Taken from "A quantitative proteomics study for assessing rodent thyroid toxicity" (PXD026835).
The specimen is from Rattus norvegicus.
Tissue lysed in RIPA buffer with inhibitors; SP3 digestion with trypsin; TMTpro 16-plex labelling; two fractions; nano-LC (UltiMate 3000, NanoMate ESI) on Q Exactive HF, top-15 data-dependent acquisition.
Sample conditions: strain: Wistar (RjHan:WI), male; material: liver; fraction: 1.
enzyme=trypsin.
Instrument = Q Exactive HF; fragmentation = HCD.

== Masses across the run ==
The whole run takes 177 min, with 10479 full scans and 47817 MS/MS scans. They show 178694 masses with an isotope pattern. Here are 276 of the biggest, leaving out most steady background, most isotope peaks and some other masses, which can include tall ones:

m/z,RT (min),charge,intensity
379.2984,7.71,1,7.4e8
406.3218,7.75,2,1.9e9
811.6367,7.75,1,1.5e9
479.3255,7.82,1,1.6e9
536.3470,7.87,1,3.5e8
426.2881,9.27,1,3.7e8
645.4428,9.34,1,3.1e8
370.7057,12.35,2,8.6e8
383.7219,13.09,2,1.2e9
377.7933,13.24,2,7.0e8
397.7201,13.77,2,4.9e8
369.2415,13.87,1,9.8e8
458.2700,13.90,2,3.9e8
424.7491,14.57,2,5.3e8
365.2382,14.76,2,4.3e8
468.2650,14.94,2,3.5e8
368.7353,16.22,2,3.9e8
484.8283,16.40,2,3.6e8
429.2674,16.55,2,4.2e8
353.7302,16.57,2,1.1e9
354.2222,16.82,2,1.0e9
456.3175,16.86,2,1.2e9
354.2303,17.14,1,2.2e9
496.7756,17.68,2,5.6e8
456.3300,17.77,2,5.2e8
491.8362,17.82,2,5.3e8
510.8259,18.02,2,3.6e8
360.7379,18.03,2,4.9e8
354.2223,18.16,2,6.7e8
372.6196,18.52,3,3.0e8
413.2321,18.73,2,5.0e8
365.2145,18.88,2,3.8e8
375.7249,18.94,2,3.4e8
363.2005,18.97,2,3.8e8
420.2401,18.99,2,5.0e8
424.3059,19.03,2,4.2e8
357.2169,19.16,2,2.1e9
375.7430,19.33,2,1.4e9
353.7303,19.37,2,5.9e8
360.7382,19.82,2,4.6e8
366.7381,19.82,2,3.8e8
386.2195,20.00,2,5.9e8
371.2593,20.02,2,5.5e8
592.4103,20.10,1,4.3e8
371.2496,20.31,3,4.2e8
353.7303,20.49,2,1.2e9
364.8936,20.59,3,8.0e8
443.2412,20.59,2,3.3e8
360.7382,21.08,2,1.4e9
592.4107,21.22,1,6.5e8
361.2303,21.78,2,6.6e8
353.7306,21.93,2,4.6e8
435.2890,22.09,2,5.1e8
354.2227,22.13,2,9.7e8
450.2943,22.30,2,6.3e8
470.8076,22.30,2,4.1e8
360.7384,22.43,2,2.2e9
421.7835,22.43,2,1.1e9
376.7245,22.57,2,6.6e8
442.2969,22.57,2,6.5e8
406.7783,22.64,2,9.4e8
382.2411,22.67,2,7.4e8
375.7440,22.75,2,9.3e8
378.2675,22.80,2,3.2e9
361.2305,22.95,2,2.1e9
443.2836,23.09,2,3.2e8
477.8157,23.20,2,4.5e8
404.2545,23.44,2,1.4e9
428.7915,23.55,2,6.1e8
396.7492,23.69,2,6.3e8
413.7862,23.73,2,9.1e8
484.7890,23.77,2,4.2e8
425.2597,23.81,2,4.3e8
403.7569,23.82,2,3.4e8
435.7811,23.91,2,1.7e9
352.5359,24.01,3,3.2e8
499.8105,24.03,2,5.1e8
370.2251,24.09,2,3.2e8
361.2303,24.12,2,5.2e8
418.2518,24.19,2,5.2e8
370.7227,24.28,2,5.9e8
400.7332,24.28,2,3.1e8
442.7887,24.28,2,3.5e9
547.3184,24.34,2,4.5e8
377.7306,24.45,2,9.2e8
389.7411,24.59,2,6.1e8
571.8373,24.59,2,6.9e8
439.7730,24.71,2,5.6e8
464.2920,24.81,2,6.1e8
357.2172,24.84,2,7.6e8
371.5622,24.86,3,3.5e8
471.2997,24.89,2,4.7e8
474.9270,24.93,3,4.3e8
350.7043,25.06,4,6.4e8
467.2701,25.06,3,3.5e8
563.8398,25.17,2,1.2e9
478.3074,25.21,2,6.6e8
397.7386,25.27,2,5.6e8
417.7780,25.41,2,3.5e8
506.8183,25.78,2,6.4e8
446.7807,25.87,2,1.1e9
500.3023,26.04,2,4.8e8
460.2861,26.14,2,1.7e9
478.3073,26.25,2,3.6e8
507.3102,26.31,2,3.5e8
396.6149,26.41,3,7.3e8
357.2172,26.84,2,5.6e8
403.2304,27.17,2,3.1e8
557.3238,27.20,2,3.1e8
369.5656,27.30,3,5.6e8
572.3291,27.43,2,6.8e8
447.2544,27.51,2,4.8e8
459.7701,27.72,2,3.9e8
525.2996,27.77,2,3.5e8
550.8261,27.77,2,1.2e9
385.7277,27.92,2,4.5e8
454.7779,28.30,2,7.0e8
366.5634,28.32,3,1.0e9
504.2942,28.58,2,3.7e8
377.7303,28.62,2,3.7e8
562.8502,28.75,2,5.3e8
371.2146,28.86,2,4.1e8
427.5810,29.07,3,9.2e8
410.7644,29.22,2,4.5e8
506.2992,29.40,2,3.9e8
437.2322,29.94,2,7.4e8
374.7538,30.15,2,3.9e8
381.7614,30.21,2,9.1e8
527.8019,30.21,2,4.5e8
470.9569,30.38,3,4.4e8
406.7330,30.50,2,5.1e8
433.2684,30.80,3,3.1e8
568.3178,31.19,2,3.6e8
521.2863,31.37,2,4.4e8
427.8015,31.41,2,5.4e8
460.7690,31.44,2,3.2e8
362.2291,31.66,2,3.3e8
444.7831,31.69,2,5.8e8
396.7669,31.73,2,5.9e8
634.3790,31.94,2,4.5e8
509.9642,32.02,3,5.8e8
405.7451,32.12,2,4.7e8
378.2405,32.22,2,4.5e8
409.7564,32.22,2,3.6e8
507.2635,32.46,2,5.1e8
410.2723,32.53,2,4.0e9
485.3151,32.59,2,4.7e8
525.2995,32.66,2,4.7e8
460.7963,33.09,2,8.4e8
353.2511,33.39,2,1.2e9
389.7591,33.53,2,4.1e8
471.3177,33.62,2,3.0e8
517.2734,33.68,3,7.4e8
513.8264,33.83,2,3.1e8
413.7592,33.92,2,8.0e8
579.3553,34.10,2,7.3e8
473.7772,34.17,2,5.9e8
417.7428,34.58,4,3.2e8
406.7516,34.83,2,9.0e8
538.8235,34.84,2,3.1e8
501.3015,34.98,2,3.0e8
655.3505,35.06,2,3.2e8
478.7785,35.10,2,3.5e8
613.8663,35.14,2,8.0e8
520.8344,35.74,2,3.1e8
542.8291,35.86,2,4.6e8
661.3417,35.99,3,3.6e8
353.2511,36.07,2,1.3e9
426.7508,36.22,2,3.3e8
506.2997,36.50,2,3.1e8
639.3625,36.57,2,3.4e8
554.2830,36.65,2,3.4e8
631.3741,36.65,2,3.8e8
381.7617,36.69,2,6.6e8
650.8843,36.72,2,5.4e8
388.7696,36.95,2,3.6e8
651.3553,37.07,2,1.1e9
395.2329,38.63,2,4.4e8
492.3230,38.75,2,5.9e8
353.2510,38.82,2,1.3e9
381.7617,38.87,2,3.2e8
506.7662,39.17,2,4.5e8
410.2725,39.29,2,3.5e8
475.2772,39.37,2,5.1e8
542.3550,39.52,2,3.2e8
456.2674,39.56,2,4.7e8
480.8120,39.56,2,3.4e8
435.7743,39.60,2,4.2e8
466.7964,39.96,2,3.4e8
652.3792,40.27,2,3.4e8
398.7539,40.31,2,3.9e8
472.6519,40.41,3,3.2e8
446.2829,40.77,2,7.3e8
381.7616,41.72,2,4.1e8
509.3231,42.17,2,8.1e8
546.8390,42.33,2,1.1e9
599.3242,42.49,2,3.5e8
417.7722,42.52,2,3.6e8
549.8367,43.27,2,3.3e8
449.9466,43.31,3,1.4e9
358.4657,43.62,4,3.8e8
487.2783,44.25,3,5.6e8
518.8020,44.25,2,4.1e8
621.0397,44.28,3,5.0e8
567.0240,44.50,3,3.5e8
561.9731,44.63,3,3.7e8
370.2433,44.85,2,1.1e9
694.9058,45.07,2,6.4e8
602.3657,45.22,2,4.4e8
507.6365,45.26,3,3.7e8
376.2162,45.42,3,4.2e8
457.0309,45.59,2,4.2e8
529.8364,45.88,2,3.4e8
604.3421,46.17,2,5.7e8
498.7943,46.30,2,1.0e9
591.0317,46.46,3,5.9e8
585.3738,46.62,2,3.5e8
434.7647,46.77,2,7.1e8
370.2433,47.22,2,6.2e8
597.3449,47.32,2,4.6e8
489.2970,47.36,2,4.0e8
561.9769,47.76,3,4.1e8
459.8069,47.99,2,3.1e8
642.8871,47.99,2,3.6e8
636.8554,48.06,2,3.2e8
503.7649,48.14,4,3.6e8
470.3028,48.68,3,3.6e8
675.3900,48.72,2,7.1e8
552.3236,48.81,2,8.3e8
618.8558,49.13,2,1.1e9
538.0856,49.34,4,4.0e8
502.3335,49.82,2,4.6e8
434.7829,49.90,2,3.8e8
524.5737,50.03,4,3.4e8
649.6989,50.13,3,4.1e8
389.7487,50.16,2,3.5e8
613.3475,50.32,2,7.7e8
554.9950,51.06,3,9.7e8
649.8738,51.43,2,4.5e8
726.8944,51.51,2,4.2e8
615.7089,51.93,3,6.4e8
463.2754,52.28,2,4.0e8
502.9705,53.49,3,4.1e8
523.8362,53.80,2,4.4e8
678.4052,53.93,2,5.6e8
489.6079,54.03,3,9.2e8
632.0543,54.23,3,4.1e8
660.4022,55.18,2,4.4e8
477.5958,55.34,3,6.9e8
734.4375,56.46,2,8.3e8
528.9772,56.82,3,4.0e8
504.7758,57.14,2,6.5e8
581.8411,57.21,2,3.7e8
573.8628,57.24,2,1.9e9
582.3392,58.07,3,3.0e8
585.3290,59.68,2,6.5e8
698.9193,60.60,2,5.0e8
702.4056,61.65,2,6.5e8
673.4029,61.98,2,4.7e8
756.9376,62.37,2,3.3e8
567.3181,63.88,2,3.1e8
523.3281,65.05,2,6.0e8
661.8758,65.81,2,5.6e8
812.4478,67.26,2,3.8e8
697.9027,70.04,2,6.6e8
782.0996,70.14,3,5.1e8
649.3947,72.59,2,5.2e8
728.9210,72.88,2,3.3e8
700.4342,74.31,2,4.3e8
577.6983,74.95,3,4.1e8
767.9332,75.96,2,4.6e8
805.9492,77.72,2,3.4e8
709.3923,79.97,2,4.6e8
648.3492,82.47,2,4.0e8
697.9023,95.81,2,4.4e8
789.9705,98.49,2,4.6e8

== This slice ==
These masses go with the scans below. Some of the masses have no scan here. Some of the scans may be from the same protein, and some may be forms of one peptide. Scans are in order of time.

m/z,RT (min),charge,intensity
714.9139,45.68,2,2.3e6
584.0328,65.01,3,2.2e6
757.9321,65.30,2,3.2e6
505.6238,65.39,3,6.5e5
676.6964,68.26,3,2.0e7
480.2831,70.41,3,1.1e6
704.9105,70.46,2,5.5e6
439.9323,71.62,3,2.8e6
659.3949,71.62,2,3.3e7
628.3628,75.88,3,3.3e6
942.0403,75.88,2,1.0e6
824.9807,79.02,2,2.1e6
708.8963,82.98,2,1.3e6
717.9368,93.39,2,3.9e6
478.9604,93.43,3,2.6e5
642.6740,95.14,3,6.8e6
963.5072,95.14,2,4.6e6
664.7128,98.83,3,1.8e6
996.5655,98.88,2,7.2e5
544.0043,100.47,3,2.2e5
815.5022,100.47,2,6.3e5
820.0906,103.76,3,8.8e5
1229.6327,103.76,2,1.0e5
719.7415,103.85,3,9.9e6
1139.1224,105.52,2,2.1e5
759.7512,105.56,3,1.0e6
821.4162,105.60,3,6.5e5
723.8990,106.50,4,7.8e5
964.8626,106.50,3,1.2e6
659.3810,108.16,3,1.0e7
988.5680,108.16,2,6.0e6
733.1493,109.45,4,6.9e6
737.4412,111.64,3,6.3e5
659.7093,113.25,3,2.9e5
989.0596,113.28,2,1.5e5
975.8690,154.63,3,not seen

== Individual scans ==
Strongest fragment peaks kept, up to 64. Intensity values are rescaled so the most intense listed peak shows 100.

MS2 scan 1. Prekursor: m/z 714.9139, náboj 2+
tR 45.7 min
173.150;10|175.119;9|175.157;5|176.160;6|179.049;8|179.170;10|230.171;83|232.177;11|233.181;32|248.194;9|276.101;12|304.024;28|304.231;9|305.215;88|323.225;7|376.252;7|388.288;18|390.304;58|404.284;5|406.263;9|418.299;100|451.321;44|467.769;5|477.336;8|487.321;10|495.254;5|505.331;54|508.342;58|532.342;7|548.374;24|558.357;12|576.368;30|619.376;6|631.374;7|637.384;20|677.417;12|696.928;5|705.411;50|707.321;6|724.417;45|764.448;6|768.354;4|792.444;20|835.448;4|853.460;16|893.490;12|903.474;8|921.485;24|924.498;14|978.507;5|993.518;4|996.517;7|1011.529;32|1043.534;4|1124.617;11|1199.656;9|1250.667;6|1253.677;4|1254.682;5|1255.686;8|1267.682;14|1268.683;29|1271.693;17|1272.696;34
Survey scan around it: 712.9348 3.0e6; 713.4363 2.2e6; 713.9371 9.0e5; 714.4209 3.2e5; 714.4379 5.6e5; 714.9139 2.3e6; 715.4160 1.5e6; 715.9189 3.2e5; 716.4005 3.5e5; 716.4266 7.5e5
Assigned peaks: {"y1 +K(tmtpro)": 451.321, "y2 +G": 508.342, "y3 +E": 637.384, "y4 +S": 724.417, "y5 +E": 853.460, "y6 +A": 924.498, "y7 +S": 1011.529, "b1 +(tmtpro)-L": 418.299, "b2 +S": 505.331, "b3 +A": 576.368, "b4 +E": 705.411, "b5 +S": 792.444, "b6 +E": 921.485, "b7 +G": 978.507, "y3-H2O": 619.376, "y5-H2O": 835.448, "y7-H2O": 993.518, "b2-H2O": 487.321, "b3-H2O": 558.357, "b6-H2O": 903.474, "a1": 390.304, "a2": 477.336, "a3": 548.374, "a4": 677.417, "a5": 764.448, "a6": 893.490, "cleaved tag": 305.215}
Ranked matches:
1. (tmtpro)-LSAESEGK(tmtpro)	99%

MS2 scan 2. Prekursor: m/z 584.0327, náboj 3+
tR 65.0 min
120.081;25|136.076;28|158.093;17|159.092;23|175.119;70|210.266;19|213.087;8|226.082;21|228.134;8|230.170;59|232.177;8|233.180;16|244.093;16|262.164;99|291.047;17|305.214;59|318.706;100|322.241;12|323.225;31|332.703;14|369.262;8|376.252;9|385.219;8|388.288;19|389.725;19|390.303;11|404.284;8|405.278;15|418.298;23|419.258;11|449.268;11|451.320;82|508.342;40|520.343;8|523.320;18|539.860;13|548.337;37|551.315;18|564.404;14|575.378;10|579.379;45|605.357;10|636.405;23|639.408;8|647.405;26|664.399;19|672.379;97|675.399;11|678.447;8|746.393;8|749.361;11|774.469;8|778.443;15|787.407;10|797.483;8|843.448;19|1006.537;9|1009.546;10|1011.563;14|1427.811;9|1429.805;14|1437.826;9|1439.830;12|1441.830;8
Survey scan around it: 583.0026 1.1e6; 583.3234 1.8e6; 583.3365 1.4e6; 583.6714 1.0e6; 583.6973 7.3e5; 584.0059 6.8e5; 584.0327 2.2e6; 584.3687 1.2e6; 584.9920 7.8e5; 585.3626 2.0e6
Assigned peaks: {"y1 +R": 175.119, "y7": 672.379, "y8 +D": 787.407, "b1^2 +(tmtpro)-K(tmtpro)": 369.262, "b4^2 +LLD": 539.860, "b5^2 +A": 575.378, "b7^2 +AG": 639.408, "y1-NH3": 158.093, "y3-NH3": 385.219, "cleaved tag": 305.214}
Ranked matches:
1. (tmtpro)-K(tmtpro)LLDAAGANLR	99%

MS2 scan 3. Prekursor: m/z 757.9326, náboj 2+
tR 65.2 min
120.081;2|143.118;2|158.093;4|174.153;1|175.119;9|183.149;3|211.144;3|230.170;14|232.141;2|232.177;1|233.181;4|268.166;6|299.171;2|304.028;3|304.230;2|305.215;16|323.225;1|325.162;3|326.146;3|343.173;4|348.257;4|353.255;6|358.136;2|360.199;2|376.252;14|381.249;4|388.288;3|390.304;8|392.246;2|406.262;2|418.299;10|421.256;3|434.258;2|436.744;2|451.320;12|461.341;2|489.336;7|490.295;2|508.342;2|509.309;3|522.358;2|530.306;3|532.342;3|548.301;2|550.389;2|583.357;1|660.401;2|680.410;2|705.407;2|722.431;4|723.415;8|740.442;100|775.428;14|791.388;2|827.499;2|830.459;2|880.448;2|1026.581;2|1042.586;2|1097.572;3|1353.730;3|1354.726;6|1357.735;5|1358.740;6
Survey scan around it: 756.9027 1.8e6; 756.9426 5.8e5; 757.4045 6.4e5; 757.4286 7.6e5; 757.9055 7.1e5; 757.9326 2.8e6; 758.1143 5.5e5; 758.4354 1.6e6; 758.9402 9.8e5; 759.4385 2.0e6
Assigned peaks: {"y1 +R": 175.119, "y2 +G": 232.141, "y3 +Q": 360.199, "y5 +GI": 530.306, "y7 +PL": 740.442, "y10 +NQD": 1097.572, "b1 +(tmtpro)-I": 418.299, "b2 +N": 532.342, "b3 +Q": 660.401, "b4 +D": 775.428, "b7 +PLG": 1042.586, "y1-NH3": 158.093, "y3-NH3": 343.173, "y7-NH3": 723.415, "a1": 390.304, "PL-CO internal": 183.149, "PL internal": 211.144, "PLG internal": 268.166, "GIQ internal": 299.171, "NQD internal": 358.136, "PLGI internal": 381.249, "PLGIQ internal": 509.309, "cleaved tag": 305.215}
Ranked matches:
1. (tmtpro)-INQDPLGIQGR	99%

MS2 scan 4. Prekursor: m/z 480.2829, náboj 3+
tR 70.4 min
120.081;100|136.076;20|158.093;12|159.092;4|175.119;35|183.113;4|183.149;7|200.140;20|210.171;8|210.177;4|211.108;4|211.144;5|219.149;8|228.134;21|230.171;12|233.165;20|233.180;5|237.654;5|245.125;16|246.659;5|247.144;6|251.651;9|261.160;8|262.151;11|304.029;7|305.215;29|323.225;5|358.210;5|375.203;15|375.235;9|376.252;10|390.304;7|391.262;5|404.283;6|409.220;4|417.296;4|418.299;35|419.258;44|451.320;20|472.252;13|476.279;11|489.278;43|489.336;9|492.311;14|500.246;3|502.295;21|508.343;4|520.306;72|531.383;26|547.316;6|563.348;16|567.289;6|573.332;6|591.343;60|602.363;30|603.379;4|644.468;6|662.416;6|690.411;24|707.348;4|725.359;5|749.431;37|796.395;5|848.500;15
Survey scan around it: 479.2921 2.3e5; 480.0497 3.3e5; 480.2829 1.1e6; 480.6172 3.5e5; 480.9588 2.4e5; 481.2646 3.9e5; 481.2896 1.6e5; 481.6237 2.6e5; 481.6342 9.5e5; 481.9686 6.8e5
Assigned peaks: {"y1 +R": 175.119, "y2 +S": 262.151, "y3 +I": 375.235, "y4 +N": 489.278, "y5 +I": 602.363, "y6 +F": 749.431, "y7 +V": 848.500, "b1 +(tmtpro)-N": 419.258, "b2 +T": 520.306, "b3 +A": 591.343, "b4 +V": 690.411, "y1-NH3": 158.093, "y2-NH3": 245.125, "y3-NH3": 358.210, "y4-NH3": 472.252, "b2-H2O": 502.295, "b3-H2O": 573.332, "a1": 391.262, "a2": 492.311, "a3": 563.348, "a4": 662.416, "IN-CO internal": 200.140, "VF-CO internal": 219.149, "IN internal": 228.134, "FI-CO internal": 233.165, "VF internal": 247.144, "FI internal": 261.160, "FIN internal": 375.203, "immonium F": 120.081, "cleaved tag": 305.215}
Ranked matches:
1. (tmtpro)-NTAVFINISR	99%

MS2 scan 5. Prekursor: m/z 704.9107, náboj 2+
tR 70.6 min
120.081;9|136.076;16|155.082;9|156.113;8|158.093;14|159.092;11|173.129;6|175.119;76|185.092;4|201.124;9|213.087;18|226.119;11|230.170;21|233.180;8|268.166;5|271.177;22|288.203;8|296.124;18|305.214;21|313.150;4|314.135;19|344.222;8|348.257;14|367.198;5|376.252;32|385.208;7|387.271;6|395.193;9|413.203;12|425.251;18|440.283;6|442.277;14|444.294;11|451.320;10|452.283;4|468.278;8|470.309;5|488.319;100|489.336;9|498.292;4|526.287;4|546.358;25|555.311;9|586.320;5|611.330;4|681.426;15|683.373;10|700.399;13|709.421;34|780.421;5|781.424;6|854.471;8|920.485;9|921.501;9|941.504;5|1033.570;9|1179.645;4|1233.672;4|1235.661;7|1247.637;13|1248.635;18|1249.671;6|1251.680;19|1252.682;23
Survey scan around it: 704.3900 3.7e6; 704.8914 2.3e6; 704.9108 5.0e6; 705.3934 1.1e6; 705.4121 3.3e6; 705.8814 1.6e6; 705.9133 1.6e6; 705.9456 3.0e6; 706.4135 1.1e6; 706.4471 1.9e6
Assigned peaks: {"y1 +R": 175.119, "y2 +L": 288.203, "y3 +V": 387.271, "y4 +T": 488.319, "y6 +PD": 700.399, "y8 +GY": 920.485, "y9 +L": 1033.570, "b1 +(tmtpro)-A": 376.252, "b2 +L": 489.336, "b3 +G": 546.358, "b4 +Y": 709.421, "b6 +PD": 921.501, "y1-NH3": 158.093, "y2-NH3": 271.177, "y4-H2O": 470.309, "y5-NH3": 586.320, "y6-NH3": 683.373, "a1": 348.257, "a4": 681.426, "TV-CO internal": 173.129, "PD-CO internal": 185.092, "TV internal": 201.124, "PD internal": 213.087, "PDT-H2O internal": 296.124, "PDT internal": 314.135, "PDTV internal": 413.203, "PDTVL internal": 526.287, "immonium Y": 136.076, "cleaved tag": 305.214}
Ranked matches:
1. (tmtpro)-ALGYPDTVLR	99%

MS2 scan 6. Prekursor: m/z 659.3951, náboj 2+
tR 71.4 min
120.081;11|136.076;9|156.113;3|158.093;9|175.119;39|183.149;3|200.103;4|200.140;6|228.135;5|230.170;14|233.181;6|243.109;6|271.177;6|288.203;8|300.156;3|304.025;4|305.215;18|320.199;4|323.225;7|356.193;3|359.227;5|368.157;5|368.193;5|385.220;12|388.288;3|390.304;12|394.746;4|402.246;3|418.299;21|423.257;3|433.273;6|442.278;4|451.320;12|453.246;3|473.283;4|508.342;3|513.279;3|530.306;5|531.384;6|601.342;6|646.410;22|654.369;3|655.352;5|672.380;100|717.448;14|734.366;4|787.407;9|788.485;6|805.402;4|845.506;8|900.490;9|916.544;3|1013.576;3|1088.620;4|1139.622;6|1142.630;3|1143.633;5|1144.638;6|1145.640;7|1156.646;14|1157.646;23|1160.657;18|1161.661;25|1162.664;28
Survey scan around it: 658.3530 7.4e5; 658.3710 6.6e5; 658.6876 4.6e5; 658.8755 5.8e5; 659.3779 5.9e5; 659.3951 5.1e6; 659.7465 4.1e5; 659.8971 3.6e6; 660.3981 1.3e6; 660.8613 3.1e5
Relative to scan 2, the neutral mass is about 432.30 Da lighter. The peaks in common include that scan's y1, y7 and y8.
Assigned peaks: {"y1 +R": 175.119, "y2 +L": 288.203, "y3 +N": 402.246, "y4 +A": 473.283, "y5 +G": 530.306, "y6 +A": 601.342, "y7 +A": 672.380, "y8 +D": 787.407, "y9 +L": 900.490, "b1 +(tmtpro)-L": 418.299, "b2 +L": 531.384, "b3 +D": 646.410, "b4 +A": 717.448, "b5 +A": 788.485, "b6 +G": 845.506, "b7 +A": 916.544, "y1-NH3": 158.093, "y2-NH3": 271.177, "y3-NH3": 385.220, "y5-NH3": 513.279, "y7-NH3": 655.352, "a1": 390.304, "AAG internal": 200.103, "NL-CO internal": 200.140, "NL internal": 228.135, "GAN internal": 243.109, "LDA internal": 300.156, "GANL internal": 356.193, "cleaved tag": 305.215}
Ranked matches:
1. (tmtpro)-LLDAAGANLR	99%

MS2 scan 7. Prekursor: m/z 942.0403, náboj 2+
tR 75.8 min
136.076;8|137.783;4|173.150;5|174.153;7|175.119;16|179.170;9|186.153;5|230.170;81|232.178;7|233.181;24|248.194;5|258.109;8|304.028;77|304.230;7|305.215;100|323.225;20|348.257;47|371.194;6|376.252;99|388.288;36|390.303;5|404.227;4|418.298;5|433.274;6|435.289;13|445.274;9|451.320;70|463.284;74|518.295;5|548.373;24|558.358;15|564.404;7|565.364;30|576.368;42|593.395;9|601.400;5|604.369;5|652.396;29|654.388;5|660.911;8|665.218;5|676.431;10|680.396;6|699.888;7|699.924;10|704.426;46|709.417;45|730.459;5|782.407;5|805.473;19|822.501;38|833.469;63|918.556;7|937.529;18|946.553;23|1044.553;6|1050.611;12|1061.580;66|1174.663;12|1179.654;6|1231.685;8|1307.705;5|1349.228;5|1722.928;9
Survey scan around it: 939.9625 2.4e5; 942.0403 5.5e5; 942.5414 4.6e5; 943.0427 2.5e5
Assigned peaks: {"y1 +K(tmtpro)": 451.320, "y2 +N": 565.364, "y3 +S": 652.396, "y4 +G": 709.417, "y5 +L": 822.501, "y6 +D": 937.529, "y7 +L": 1050.611, "y8 +E": 1179.654, "y9 +Q": 1307.705, "b1 +(tmtpro)-A": 376.252, "b2 +S": 463.284, "b3 +L": 576.368, "b4 +Q": 704.426, "b5 +E": 833.469, "b6 +L": 946.553, "b7 +D": 1061.580, "b8 +L": 1174.663, "b9 +G": 1231.685, "y5-NH3": 805.473, "b2-H2O": 445.274, "b3-H2O": 558.358, "b7-NH3": 1044.553, "a1": 348.257, "a2": 435.289, "a3": 548.373, "a4": 676.431, "a6": 918.556, "QE internal": 258.109, "LQE internal": 371.194, "cleaved tag": 305.215}
Ranked matches:
1. (tmtpro)-ASLQELDLGSNK(tmtpro)	99%

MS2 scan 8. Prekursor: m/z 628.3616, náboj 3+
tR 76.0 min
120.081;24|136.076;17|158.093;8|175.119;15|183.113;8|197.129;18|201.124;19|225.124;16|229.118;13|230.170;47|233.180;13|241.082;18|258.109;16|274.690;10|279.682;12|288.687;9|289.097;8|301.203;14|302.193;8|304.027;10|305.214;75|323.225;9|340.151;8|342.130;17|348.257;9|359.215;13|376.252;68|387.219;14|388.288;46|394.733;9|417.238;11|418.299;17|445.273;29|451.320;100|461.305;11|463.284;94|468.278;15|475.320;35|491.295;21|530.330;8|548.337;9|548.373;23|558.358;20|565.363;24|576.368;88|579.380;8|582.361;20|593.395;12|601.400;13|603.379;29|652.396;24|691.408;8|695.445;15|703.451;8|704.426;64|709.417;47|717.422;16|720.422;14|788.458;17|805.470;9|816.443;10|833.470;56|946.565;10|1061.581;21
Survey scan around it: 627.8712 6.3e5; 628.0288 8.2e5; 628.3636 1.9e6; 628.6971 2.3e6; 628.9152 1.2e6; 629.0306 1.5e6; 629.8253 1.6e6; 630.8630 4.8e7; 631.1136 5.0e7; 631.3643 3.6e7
The same neutral mass as scan 7, in a different charge state and at about the same time. Shared peaks include that scan's b3, b4, b5, b7, y1, y2, y3 and y4.
Assigned peaks: {"y1 +K(tmtpro)": 451.320, "y2 +N": 565.363, "y3 +S": 652.396, "y4 +G": 709.417, "b1 +(tmtpro)-A": 376.252, "b2 +S": 463.284, "b3 +L": 576.368, "b4 +Q": 704.426, "b5 +E": 833.470, "b7 +LD": 1061.581, "y2-NH3": 548.337, "y4-H2O": 691.408, "y5-NH3": 805.470, "b2-H2O": 445.273, "b3-H2O": 558.358, "b5-NH3": 816.443, "a1": 348.257, "a3": 548.373, "SL-H2O internal": 183.113, "SL internal": 201.124, "LD internal": 229.118, "QE internal": 258.109, "cleaved tag": 305.214}
Ranked matches:
1. (tmtpro)-ASLQELDLGSNK(tmtpro)	99%

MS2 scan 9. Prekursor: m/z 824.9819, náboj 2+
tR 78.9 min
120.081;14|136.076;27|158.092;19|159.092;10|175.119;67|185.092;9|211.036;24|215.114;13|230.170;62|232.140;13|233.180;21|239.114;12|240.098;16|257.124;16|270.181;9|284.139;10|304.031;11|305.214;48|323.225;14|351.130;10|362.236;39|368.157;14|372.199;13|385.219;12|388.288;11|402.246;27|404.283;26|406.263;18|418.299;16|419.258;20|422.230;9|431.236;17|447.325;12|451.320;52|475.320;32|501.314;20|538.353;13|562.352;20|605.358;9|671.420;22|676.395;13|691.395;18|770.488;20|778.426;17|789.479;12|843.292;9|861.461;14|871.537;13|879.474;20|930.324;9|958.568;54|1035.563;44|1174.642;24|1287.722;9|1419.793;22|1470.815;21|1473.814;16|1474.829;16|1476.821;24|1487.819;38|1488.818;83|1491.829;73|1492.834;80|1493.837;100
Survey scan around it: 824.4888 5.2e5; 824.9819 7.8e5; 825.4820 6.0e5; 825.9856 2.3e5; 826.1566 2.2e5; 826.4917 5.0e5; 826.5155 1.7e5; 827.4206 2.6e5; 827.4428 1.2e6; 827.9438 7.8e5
Assigned peaks: {"y1 +R": 175.119, "y2 +G": 232.140, "y4 +GL": 402.246, "y5 +V": 501.314, "y7 +GI": 671.420, "y8 +V": 770.488, "y9 +T": 871.537, "y10 +S": 958.568, "y12 +SE": 1174.642, "y13 +L": 1287.722, "b1 +(tmtpro)-G": 362.236, "b2 +L": 475.320, "b3 +S": 562.352, "b4 +E": 691.395, "b5 +S": 778.426, "b6 +T": 879.474, "b8 +VG": 1035.563, "y1-NH3": 158.092, "y2-NH3": 215.114, "y4-NH3": 385.219, "b6-H2O": 861.461, "a2": 447.325, "VGI internal": 270.181, "cleaved tag": 305.214}
Ranked matches:
1. (tmtpro)-GLSESTVGIVGLGR	99%

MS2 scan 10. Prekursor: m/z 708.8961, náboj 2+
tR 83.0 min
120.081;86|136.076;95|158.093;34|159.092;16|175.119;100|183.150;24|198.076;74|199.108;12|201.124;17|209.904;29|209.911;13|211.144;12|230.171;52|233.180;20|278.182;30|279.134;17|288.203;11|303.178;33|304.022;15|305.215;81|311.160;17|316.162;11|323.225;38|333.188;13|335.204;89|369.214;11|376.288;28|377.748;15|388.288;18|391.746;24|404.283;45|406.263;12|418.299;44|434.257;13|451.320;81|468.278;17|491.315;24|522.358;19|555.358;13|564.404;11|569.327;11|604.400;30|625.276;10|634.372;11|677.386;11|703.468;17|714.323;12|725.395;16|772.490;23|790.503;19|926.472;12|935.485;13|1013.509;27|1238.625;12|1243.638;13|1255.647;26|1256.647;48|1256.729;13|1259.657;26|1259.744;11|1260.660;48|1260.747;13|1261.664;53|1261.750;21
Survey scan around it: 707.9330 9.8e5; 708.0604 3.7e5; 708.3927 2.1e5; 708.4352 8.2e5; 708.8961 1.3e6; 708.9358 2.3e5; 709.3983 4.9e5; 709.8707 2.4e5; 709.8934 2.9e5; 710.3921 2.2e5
Assigned peaks: {"y1 +R": 175.119, "y3 +TG": 333.188, "y6 +SYM": 714.323, "y8 +LV": 926.472, "y9 +S": 1013.509, "b1 +(tmtpro)-V": 404.283, "b2 +S": 491.315, "b3 +L": 604.400, "b4 +V": 703.468, "b5 +S": 790.503, "y1-NH3": 158.093, "y3-NH3": 316.162, "b5-H2O": 772.490, "a1": 376.288, "immonium Y": 136.076, "cleaved tag": 305.215}
Ranked matches:
1. (tmtpro)-VSLVSYMTGR	99%

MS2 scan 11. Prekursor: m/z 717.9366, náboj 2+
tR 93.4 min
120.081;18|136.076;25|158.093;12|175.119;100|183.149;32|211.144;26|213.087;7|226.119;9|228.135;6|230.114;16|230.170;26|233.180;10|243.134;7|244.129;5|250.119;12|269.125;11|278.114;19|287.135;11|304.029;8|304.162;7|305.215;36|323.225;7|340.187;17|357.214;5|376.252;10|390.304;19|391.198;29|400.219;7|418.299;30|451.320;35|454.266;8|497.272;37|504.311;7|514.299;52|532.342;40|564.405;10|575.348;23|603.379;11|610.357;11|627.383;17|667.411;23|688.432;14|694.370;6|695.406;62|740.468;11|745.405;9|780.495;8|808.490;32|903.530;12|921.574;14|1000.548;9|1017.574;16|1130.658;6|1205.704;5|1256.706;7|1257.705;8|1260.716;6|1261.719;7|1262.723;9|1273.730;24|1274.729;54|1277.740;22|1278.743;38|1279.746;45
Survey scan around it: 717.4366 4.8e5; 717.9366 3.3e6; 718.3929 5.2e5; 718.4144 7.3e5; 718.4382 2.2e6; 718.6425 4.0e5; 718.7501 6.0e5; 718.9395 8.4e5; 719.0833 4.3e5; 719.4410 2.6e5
Assigned peaks: {"y1 +R": 175.119, "y2 +E": 304.162, "y4 +PL": 514.299, "y5 +L": 627.383, "y6 +I": 740.468, "y7 +Y": 903.530, "y8 +N": 1017.574, "b1 +(tmtpro)-L": 418.299, "b2 +N": 532.342, "b3 +Y": 695.406, "b4 +I": 808.490, "b5 +L": 921.574, "y1-NH3": 158.093, "y2-NH3": 287.135, "y3-NH3": 400.219, "y4-NH3": 497.272, "y5-NH3": 610.357, "y8-NH3": 1000.548, "a1": 390.304, "a3": 667.411, "a4": 780.495, "LP-CO internal": 183.149, "LP internal": 211.144, "LE internal": 243.134, "NY-CO internal": 250.119, "NY internal": 278.114, "PLE internal": 340.187, "NYI internal": 391.198, "immonium Y": 136.076, "cleaved tag": 305.215}
Ranked matches:
1. (tmtpro)-LNYILPLER	99%

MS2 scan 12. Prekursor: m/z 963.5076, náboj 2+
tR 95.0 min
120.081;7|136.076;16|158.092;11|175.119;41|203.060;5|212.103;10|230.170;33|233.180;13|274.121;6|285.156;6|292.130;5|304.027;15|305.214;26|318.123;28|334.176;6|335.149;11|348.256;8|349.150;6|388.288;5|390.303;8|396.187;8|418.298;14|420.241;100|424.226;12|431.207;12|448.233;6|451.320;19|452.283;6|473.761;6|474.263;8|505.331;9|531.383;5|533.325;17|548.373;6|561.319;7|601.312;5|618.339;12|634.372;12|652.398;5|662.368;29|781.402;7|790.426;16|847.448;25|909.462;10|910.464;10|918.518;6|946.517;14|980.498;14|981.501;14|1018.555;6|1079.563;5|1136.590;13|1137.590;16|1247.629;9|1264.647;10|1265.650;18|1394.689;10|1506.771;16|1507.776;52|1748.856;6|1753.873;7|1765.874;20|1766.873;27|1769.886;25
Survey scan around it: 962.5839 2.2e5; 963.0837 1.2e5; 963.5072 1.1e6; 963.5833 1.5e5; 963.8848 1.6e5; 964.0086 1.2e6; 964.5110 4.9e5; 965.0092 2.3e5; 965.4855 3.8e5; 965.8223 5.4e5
Assigned peaks: {"y1 +R": 175.119, "y2 +C(cam)": 335.149, "y3 +L": 448.233, "y4 +L": 561.319, "y5 +G": 618.339, "y6 +Y": 781.402, "y8 +GA": 909.462, "y9 +A": 980.498, "y10 +V": 1079.563, "y11 +G": 1136.590, "y12 +Q": 1264.647, "y14 +LE": 1506.771, "b1 +(tmtpro)-D": 420.241, "b2 +L": 533.325, "b3 +E": 662.368, "b4 +Q": 790.426, "b5 +G": 847.448, "b6 +V": 946.517, "y1-NH3": 158.092, "y2-NH3": 318.123, "y3-NH3": 431.207, "y5-NH3": 601.312, "y12-NH3": 1247.629, "a2": 505.331, "a3": 634.372, "a6": 918.518, "LC(cam) internal": 274.121, "QGV internal": 285.156, "GAY internal": 292.130, "YGL internal": 334.176, "GAYG internal": 349.150, "immonium Y": 136.076, "cleaved tag": 305.214, "y8 M+1": 910.464, "y9 M+1": 981.501, "y11 M+1": 1137.590}
Ranked matches:
1. (tmtpro)-DLEQGVAGAYGLLC(cam)R	99%

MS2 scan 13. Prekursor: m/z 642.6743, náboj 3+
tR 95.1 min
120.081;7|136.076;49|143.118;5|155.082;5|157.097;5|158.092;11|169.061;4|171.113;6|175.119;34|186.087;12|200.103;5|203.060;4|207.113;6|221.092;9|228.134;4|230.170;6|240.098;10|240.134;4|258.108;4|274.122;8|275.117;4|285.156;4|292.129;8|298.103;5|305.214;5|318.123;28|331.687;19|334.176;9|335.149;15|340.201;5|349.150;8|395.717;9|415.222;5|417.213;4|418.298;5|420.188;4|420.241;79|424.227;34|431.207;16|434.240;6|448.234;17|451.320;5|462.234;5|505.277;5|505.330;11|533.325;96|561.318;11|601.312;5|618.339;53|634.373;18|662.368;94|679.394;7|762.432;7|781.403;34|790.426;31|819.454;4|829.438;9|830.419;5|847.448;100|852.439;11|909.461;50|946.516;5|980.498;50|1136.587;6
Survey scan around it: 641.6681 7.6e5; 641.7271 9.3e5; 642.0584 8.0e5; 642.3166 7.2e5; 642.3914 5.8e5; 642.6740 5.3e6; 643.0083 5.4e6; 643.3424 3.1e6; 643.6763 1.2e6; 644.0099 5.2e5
Same neutral mass as scan 12, at another charge and at about the same time. Shared peaks include scan 12's y2, y3, y4, y5, y6, y8, y9 and y11.
Assigned peaks: {"y1 +R": 175.119, "y2 +C(cam)": 335.149, "y3 +L": 448.234, "y4 +L": 561.318, "y5 +G": 618.339, "y6 +Y": 781.403, "y7 +A": 852.439, "y8 +G": 909.461, "y9 +A": 980.498, "y11 +GV": 1136.587, "b1 +(tmtpro)-D": 420.241, "b2 +L": 533.325, "b3 +E": 662.368, "b4 +Q": 790.426, "b5 +G": 847.448, "b6 +V": 946.516, "y1-NH3": 158.092, "y2-NH3": 318.123, "y3-NH3": 431.207, "y5-NH3": 601.312, "b5-H2O": 829.438, "b5-NH3": 830.419, "a2": 505.330, "a3": 634.373, "a4": 762.432, "a5": 819.454, "VA-CO internal": 143.118, "GV internal": 157.097, "VA internal": 171.113, "QG internal": 186.087, "AGA internal": 200.103, "YG internal": 221.092, "GVA internal": 228.134, "EQ-H2O internal": 240.098, "EQ internal": 258.108, "LC(cam) internal": 274.122, "QGV internal": 285.156, "GAY internal": 292.129, "YGL internal": 334.176, "GAYG internal": 349.150, "immonium Y": 136.076, "cleaved tag": 305.214}
Ranked matches:
1. (tmtpro)-DLEQGVAGAYGLLC(cam)R	99%

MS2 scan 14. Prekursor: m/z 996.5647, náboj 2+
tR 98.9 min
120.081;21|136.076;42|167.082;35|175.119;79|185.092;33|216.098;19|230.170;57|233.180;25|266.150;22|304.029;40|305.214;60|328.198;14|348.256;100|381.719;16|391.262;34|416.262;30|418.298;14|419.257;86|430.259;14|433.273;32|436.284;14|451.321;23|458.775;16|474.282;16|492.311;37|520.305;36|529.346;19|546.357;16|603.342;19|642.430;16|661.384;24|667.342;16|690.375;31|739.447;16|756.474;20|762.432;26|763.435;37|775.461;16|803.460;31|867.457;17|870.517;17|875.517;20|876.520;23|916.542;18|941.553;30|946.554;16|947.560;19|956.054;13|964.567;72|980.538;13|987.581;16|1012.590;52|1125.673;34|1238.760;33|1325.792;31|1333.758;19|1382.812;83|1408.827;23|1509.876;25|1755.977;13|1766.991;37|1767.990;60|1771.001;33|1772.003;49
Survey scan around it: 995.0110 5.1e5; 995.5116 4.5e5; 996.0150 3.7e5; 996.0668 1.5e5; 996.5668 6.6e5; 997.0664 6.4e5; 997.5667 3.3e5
Assigned peaks: {"y1 +R": 175.119, "y4 +AGL": 416.262, "y5 +L": 529.346, "y6 +L": 642.430, "y7 +N": 756.474, "y8 +N": 870.517, "y9 +A": 941.553, "y10 +A": 1012.590, "y11 +L": 1125.673, "y12 +L": 1238.760, "y13 +S": 1325.792, "b1 +(tmtpro)-N": 419.257, "b2 +T": 520.305, "b3 +M(ox)": 667.342, "b5 +SL": 867.457, "b6 +L": 980.538, "y3-NH3": 328.198, "y7-NH3": 739.447, "y14-CH4SO": 1408.827, "y15-CH4SO": 1509.876, "b3-CH4SO": 603.342, "b4-CH4SO": 690.375, "b5-CH4SO": 803.460, "b6-CH4SO": 916.542, "b7-CH4SO": 987.581, "a1": 391.262, "a2": 492.311, "precursor-CH4SO^2": 964.567, "cleaved tag": 305.214}
Ranked matches:
1. (tmtpro)-NTM(ox)SLLAANNLLAGLR	99%

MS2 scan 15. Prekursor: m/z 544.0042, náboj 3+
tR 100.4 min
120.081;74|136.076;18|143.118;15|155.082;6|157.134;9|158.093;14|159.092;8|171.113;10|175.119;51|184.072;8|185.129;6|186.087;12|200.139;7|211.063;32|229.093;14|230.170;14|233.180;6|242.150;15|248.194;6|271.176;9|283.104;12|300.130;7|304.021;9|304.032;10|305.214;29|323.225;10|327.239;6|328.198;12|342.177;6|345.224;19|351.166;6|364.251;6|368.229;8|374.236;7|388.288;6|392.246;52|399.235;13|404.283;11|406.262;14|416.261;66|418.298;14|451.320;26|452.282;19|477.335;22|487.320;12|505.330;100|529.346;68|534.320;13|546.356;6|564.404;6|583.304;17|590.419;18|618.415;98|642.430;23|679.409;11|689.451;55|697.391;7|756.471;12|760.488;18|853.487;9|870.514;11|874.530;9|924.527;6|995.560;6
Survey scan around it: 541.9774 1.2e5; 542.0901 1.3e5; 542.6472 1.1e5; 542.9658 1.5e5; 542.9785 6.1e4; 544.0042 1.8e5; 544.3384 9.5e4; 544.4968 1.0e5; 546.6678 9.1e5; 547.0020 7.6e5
Compared with scan 14, the neutral mass is about 362.12 Da lighter. The peaks in common include that scan's y1, y4, y5, y6, y7 and y8. Moved by the same mass: that scan's b5 to 505.330 (b2 here), b6 to 618.415 (b3 here).
Assigned peaks: {"y1 +R": 175.119, "y3 +GL": 345.224, "y4 +A": 416.261, "y5 +L": 529.346, "y6 +L": 642.430, "y7 +N": 756.471, "y8 +N": 870.514, "b1 +(tmtpro)-S": 392.246, "b2 +L": 505.330, "b3 +L": 618.415, "b4 +A": 689.451, "b5 +A": 760.488, "b6 +N": 874.530, "y1-NH3": 158.093, "y2-NH3": 271.176, "y3-NH3": 328.198, "y4-NH3": 399.235, "y8-NH3": 853.487, "y9-NH3": 924.527, "y10-NH3": 995.560, "b2-H2O": 487.320, "a1": 364.251, "a2": 477.335, "a3": 590.419, "GL-CO internal": 143.118, "LA-CO internal": 157.134, "GL internal": 171.113, "LA internal": 185.129, "AN internal": 186.087, "NN internal": 229.093, "LAG internal": 242.150, "ANN internal": 300.130, "NNL internal": 342.177, "cleaved tag": 305.214}
Ranked matches:
1. (tmtpro)-SLLAANNLLAGLR	99%

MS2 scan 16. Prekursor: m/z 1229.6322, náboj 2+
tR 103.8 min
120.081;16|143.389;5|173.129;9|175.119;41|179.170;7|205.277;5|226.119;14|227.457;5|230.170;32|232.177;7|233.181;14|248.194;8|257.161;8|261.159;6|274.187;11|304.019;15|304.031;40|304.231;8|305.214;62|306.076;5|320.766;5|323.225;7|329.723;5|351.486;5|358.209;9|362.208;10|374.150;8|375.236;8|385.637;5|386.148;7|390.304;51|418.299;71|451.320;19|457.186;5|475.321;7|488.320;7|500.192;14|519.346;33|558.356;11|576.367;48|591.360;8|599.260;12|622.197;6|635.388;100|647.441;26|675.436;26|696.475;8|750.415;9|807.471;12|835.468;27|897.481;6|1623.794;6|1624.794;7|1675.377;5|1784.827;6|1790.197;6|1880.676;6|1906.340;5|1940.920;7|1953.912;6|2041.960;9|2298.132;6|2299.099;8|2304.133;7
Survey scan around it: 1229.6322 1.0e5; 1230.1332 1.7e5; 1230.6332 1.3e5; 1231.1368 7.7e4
Assigned peaks: {"y1 +R": 175.119, "y2 +V": 274.187, "y3 +T": 375.236, "y4 +L": 488.320, "y5 +F": 635.388, "y6 +D": 750.415, "y7 +F": 897.481, "y13": 1623.794, "b1 +(tmtpro)-L": 418.299, "b2 +T": 519.346, "b3 +G": 576.367, "b4 +V": 675.436, "b5 +C(cam)": 835.468, "y2-NH3": 257.161, "y3-NH3": 358.209, "b3-H2O": 558.356, "b14-NH3": 1953.912, "a1": 390.304, "a4": 647.441, "a5": 807.471, "PQ internal": 226.119, "FL internal": 261.159, "FLT internal": 362.208, "C(cam)NV internal": 374.150, "C(cam)PQ internal": 386.148, "PQC(cam)N internal": 500.192, "PQC(cam)NV internal": 599.260, "immonium F": 120.081, "cleaved tag": 305.214, "y13 M+1": 1624.794}
Ranked matches:
1. (tmtpro)-LTGVC(cam)PQC(cam)NVQFDFLTVR	99%

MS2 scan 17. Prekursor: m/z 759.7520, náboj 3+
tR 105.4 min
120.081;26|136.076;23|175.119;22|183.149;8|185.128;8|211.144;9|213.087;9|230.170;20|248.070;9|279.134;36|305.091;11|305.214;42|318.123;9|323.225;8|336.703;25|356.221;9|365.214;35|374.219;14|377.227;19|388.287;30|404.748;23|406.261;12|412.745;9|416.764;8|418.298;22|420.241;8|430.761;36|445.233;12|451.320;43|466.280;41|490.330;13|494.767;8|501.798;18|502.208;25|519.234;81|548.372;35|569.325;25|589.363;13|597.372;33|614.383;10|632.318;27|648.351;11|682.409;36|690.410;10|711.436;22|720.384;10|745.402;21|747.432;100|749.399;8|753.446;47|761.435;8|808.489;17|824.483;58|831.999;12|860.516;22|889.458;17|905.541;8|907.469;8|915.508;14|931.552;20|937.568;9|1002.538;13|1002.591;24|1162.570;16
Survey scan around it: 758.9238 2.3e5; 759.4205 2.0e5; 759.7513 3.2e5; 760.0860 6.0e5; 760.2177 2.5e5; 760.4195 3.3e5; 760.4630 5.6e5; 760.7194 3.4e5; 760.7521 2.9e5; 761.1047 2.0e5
Assigned peaks: {"y1 +R": 175.119, "y4 +PSC(cam)": 519.234, "y5 +L": 632.318, "y6 +L": 745.402, "y8 +GL": 915.508, "y9 +S": 1002.538, "y10 +C(cam)": 1162.570, "b1 +(tmtpro)-L": 418.298, "b3 +GN": 589.363, "b4 +T": 690.410, "b5 +G": 747.432, "b6 +I": 860.516, "b7 +A": 931.552, "b8 +A": 1002.591, "y2-NH3": 318.123, "y4-NH3": 502.208, "C(cam)SG internal": 305.091, "cleaved tag": 305.214}
Ranked matches:
1. (tmtpro)-LGNTGIAALC(cam)SGLLLPSC(cam)R	99%

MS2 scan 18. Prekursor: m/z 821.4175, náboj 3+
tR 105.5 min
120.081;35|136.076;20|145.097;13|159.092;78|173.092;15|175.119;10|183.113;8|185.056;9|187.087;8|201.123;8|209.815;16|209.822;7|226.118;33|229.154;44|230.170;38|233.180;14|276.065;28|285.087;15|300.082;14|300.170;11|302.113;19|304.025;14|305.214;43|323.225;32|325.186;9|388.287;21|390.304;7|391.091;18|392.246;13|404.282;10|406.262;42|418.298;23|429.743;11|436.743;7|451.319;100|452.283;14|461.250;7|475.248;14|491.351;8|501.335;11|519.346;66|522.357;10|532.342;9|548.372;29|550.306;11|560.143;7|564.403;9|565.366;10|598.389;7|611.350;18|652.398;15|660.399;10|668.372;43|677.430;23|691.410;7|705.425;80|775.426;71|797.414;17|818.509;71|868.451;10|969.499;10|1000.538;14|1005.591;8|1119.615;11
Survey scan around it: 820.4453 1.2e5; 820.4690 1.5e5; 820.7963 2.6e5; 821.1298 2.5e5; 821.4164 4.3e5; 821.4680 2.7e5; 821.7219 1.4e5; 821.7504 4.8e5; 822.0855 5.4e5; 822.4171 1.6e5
Assigned peaks: {"y1 +K(tmtpro)": 451.319, "y2 +C(cam)": 611.350, "y3 +G": 668.372, "y4 +E": 797.414, "y5 +A": 868.451, "y6 +T": 969.499, "b1 +(tmtpro)-T": 406.262, "b2 +L": 519.346, "b3 +W": 705.425, "b4 +L": 818.509, "b6 +WD": 1119.615, "b2-H2O": 501.335, "a2": 491.351, "a3": 677.430, "TA-CO internal": 145.097, "TA internal": 173.092, "VT-H2O internal": 183.113, "VT internal": 201.123, "DC(cam) internal": 276.065, "LW internal": 300.170, "WD internal": 302.113, "DC(cam)D internal": 391.091, "immonium W": 159.092, "cleaved tag": 305.214}
Ranked matches:
1. (tmtpro)-TLWLWDC(cam)DVTAEGC(cam)K(tmtpro)	99%

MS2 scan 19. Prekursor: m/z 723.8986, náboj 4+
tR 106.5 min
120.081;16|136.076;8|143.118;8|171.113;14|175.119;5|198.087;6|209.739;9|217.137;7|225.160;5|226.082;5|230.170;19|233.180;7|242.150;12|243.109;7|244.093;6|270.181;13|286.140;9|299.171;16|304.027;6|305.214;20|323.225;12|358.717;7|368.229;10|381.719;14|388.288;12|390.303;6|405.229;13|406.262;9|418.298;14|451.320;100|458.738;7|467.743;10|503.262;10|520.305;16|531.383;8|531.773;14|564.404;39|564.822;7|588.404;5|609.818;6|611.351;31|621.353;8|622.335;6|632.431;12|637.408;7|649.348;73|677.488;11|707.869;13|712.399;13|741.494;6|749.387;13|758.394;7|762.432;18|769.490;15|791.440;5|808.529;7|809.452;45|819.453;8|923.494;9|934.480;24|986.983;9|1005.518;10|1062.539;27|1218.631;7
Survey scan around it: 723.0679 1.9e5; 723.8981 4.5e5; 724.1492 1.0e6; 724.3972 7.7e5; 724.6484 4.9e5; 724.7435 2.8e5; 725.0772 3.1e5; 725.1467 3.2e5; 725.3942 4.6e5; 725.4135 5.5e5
Assigned peaks: {"y1 +K(tmtpro)": 451.320, "y2 +C(cam)": 611.351, "y3 +T": 712.399, "y4 +P": 809.452, "y4^2": 405.229, "y5 +N": 923.494, "b1 +(tmtpro)-T": 406.262, "b2 +N": 520.305, "b3 +E": 649.348, "b4 +L": 762.432, "b5 +G": 819.453, "b6 +D": 934.480, "b7 +A": 1005.518, "b8 +G": 1062.539, "b10 +VG": 1218.631, "y4-H2O": 791.440, "a3": 621.353, "LG-CO internal": 143.118, "LG internal": 171.113, "NE-H2O internal": 226.082, "LQ internal": 242.150, "QN internal": 243.109, "NE internal": 244.093, "VGL internal": 270.181, "LGD internal": 286.140, "LQG internal": 299.171, "cleaved tag": 305.214}
Ranked matches:
1. (tmtpro)-TNELGDAGVGLVLQGLQNPTC(cam)K(tmtpro)	99%

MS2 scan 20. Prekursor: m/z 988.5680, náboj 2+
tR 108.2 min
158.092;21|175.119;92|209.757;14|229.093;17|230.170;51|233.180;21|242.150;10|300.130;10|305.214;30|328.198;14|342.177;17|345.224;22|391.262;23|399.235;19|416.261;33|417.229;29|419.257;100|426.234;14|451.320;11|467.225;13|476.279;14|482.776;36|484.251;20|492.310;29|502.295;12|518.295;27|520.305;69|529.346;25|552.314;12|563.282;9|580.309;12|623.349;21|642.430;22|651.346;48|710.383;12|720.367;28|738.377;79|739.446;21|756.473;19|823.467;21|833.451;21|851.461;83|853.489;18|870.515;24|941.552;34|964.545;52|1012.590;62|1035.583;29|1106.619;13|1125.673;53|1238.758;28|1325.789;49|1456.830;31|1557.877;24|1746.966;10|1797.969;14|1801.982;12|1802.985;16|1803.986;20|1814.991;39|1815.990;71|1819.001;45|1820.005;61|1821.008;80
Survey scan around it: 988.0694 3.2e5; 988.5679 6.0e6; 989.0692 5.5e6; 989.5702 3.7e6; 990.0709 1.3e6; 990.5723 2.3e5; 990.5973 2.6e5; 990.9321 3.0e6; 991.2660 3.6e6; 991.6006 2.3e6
Relative to scan 14, this peptide measures about 15.99 Da lighter. The peaks in common include scan 14's y6, y7, y8, y9, y10, y11, y12 and y13. Shifted by that mass: that scan's b3 to 651.346, b5 to 851.461, b6 to 964.545.
Assigned peaks: {"y1 +R": 175.119, "y3 +GL": 345.224, "y4 +A": 416.261, "y5 +L": 529.346, "y6 +L": 642.430, "y7 +N": 756.473, "y8 +N": 870.515, "y9 +A": 941.552, "y10 +A": 1012.590, "y11 +L": 1125.673, "y12 +L": 1238.758, "y13 +S": 1325.789, "y14 +M": 1456.830, "y15 +T": 1557.877, "b1 +(tmtpro)-N": 419.257, "b2 +T": 520.305, "b3 +M": 651.346, "b4 +S": 738.377, "b5 +L": 851.461, "b6 +L": 964.545, "b7 +A": 1035.583, "b8 +A": 1106.619, "y1-NH3": 158.092, "y3-NH3": 328.198, "y4-NH3": 399.235, "y7-NH3": 739.446, "y8-NH3": 853.489, "b2-H2O": 502.295, "b4-H2O": 720.367, "b5-H2O": 833.451, "a1": 391.262, "a2": 492.310, "a3": 623.349, "a4": 710.383, "a5": 823.467, "NN internal": 229.093, "LAG internal": 242.150, "ANN internal": 300.130, "NNL internal": 342.177, "cleaved tag": 305.214}
Ranked matches:
1. (tmtpro)-NTMSLLAANNLLAGLR	99%

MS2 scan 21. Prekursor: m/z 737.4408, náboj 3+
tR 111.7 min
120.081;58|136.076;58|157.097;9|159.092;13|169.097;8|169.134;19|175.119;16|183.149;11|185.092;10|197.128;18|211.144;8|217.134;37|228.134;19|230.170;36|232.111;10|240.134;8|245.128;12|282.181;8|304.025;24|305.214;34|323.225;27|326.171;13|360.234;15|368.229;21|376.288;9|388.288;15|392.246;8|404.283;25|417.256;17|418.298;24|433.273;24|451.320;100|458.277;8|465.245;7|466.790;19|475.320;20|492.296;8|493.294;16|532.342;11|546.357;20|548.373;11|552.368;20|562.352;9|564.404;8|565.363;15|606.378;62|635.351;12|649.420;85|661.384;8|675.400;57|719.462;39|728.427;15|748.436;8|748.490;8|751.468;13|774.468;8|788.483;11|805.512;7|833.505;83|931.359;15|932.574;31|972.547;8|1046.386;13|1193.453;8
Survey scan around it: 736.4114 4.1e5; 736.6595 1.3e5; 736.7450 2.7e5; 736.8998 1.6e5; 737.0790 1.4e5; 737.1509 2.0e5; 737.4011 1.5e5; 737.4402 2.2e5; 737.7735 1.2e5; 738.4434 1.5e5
Assigned peaks: {"y1 +K(tmtpro)": 451.320, "y2 +T": 552.368, "y3 +P": 649.420, "y4 +V": 748.490, "b1 +(tmtpro)-S": 392.246, "b2 +T": 493.294, "b3 +L": 606.378, "b4 +L": 719.462, "b5 +N": 833.505, "b6 +V": 932.574, "a5": 805.512, "cleaved tag": 305.214}
Ranked matches:
1. (tmtpro)-STLLNVLSGLC(cam)VPTK(tmtpro)	99%

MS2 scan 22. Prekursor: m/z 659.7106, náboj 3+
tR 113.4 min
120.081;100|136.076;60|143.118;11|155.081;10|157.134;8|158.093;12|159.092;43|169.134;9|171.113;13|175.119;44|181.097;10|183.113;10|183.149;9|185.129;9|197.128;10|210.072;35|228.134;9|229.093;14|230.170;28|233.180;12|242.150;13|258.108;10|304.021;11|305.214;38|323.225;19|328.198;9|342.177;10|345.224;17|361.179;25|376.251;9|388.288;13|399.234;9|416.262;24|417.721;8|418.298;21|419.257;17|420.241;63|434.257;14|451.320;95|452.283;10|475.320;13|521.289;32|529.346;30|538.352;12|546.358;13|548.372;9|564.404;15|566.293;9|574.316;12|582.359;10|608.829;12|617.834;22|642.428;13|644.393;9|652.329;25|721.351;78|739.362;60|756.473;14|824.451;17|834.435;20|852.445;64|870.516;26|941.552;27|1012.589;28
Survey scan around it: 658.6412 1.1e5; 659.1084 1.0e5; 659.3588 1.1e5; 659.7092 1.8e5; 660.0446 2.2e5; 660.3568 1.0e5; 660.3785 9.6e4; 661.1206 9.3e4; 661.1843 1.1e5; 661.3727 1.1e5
Against scan 20, this peptide measures about 0.99 Da heavier. Shared peaks include that scan's y3, y4, y5, y6, y7, y8, y9 and y10. Moved by the same mass: scan 20's b1 to 420.241, b2 to 521.289, b3 to 652.329, b4 to 739.362, b5 to 852.445.
Assigned peaks: {"y1 +R": 175.119, "y3 +GL": 345.224, "y4 +A": 416.262, "y5 +L": 529.346, "y6 +L": 642.428, "y7 +N": 756.473, "y8 +N": 870.516, "y9 +A": 941.552, "y10 +A": 1012.589, "b1 +(tmtpro)-N(deam)": 420.241, "b2 +T": 521.289, "b3 +M": 652.329, "b4 +S": 739.362, "b5 +L": 852.445, "y1-NH3": 158.093, "y3-NH3": 328.198, "y4-NH3": 399.234, "b4-H2O": 721.351, "b5-H2O": 834.435, "a5": 824.451, "GL-CO internal": 143.118, "LA-CO internal": 157.134, "GL internal": 171.113, "LA internal": 185.129, "NL internal": 228.134, "NN internal": 229.093, "LAG internal": 242.150, "NNL internal": 342.177, "cleaved tag": 305.214}
Ranked matches:
1. (tmtpro)-N(deam)TMSLLAANNLLAGLR	98%

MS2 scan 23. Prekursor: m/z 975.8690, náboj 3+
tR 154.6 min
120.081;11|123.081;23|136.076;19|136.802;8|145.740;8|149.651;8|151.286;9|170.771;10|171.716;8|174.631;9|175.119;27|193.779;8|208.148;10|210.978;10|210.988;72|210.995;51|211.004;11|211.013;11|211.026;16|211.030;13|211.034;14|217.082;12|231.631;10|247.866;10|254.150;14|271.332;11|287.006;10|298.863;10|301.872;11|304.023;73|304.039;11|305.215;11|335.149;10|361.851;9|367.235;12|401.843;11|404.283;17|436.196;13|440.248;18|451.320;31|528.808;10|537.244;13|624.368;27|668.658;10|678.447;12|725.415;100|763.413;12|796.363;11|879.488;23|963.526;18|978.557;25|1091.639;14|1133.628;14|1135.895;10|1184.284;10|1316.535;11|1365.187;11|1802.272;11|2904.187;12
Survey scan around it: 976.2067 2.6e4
Assigned peaks: {"y1 +R": 175.119, "y2 +C(cam)": 335.149, "y3 +T": 436.196, "y4 +T": 537.244, "y6 +LL": 763.413, "y8 +SL": 963.526, "y10 +AV": 1133.628, "b1 +(tmtpro)-V": 404.283, "b3 +GY": 624.368, "b4 +T": 725.415, "b6 +PG": 879.488, "b7 +V": 978.557, "b8 +L": 1091.639, "PGV internal": 254.150, "PGVL internal": 367.235, "immonium Y": 136.076, "cleaved tag": 305.215}
Ranked matches:
1. (tmtpro)-VGYTPGVLTDATAELAVSLLLTTC(cam)R	99%

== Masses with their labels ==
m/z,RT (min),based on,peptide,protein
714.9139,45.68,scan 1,(tmtpro)-LSAESEGK(tmtpro),Abca8a
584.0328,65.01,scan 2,(tmtpro)-K(tmtpro)LLDAAGANLR,Grhpr
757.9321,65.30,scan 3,(tmtpro)-INQDPLGIQGR,Naga
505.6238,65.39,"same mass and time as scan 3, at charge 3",(tmtpro)-INQDPLGIQGR,Naga
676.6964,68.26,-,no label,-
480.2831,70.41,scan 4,(tmtpro)-NTAVFINISR,Grhpr
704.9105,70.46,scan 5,(tmtpro)-ALGYPDTVLR,Rnh1
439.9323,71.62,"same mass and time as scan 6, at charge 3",(tmtpro)-LLDAAGANLR,Grhpr
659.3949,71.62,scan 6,(tmtpro)-LLDAAGANLR,Grhpr
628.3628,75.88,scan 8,(tmtpro)-ASLQELDLGSNK(tmtpro),Rnh1
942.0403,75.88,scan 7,(tmtpro)-ASLQELDLGSNK(tmtpro),Rnh1
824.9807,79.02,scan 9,(tmtpro)-GLSESTVGIVGLGR,Grhpr
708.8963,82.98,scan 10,(tmtpro)-VSLVSYMTGR,Abca8a
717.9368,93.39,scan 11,(tmtpro)-LNYILPLER,Abca8a
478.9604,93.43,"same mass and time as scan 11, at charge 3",(tmtpro)-LNYILPLER,Abca8a
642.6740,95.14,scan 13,(tmtpro)-DLEQGVAGAYGLLC(cam)R,Grhpr
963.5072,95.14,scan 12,(tmtpro)-DLEQGVAGAYGLLC(cam)R,Grhpr
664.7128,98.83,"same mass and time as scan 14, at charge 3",(tmtpro)-NTM(ox)SLLAANNLLAGLR,Grhpr
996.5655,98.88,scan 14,(tmtpro)-NTM(ox)SLLAANNLLAGLR,Grhpr
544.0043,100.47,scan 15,(tmtpro)-SLLAANNLLAGLR,Grhpr
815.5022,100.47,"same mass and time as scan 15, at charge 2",(tmtpro)-SLLAANNLLAGLR,Grhpr
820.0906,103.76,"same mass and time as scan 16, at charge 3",(tmtpro)-LTGVC(cam)PQC(cam)NVQFDFLTVR,Abca8a
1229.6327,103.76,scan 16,(tmtpro)-LTGVC(cam)PQC(cam)NVQFDFLTVR,Abca8a
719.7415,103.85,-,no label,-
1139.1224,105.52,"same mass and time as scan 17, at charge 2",(tmtpro)-LGNTGIAALC(cam)SGLLLPSC(cam)R,Rnh1
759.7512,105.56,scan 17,(tmtpro)-LGNTGIAALC(cam)SGLLLPSC(cam)R,Rnh1
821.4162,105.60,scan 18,(tmtpro)-TLWLWDC(cam)DVTAEGC(cam)K(tmtpro),Rnh1
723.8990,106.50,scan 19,(tmtpro)-TNELGDAGVGLVLQGLQNPTC(cam)K(tmtpro),Rnh1
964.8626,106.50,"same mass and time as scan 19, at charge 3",(tmtpro)-TNELGDAGVGLVLQGLQNPTC(cam)K(tmtpro),Rnh1
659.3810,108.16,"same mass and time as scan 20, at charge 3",(tmtpro)-NTMSLLAANNLLAGLR,Grhpr
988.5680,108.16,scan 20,(tmtpro)-NTMSLLAANNLLAGLR,Grhpr
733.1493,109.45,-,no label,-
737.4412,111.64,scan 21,(tmtpro)-STLLNVLSGLC(cam)VPTK(tmtpro),Abca8a
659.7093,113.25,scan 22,(tmtpro)-N(deam)TMSLLAANNLLAGLR,Grhpr
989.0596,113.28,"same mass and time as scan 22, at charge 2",(tmtpro)-N(deam)TMSLLAANNLLAGLR,Grhpr
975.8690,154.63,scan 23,(tmtpro)-VGYTPGVLTDATAELAVSLLLTTC(cam)R,Grhpr

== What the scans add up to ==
- Scans 1, 10, 11, 16 and 21: 5 peptides of ATP-binding cassette, subfamily A (ABC1), member 8a (Abca8a, D3ZCF8). These scans cover residues 102-111, 529-543, 565-582 and 742-758 of its 1624 residues.
- Scans 2, 4, 6, 9, 12, 13, 14, 15, 20, 22 and 23: 8 peptides of Glyoxylate reductase/hydroxypyruvate reductase (Grhpr, A0A8J8XIM5). These scans cover residues 88-102, 110-120, 144-168, 194-207, 280-289 and 347-362 of its 372 residues.
- Scans 5, 7, 8, 17, 18 and 19: 5 peptides of Ribonuclease inhibitor (Rnh1, P29315). These scans cover residues 60-81, 222-252, 255-269 and 359-368 of its 456 residues.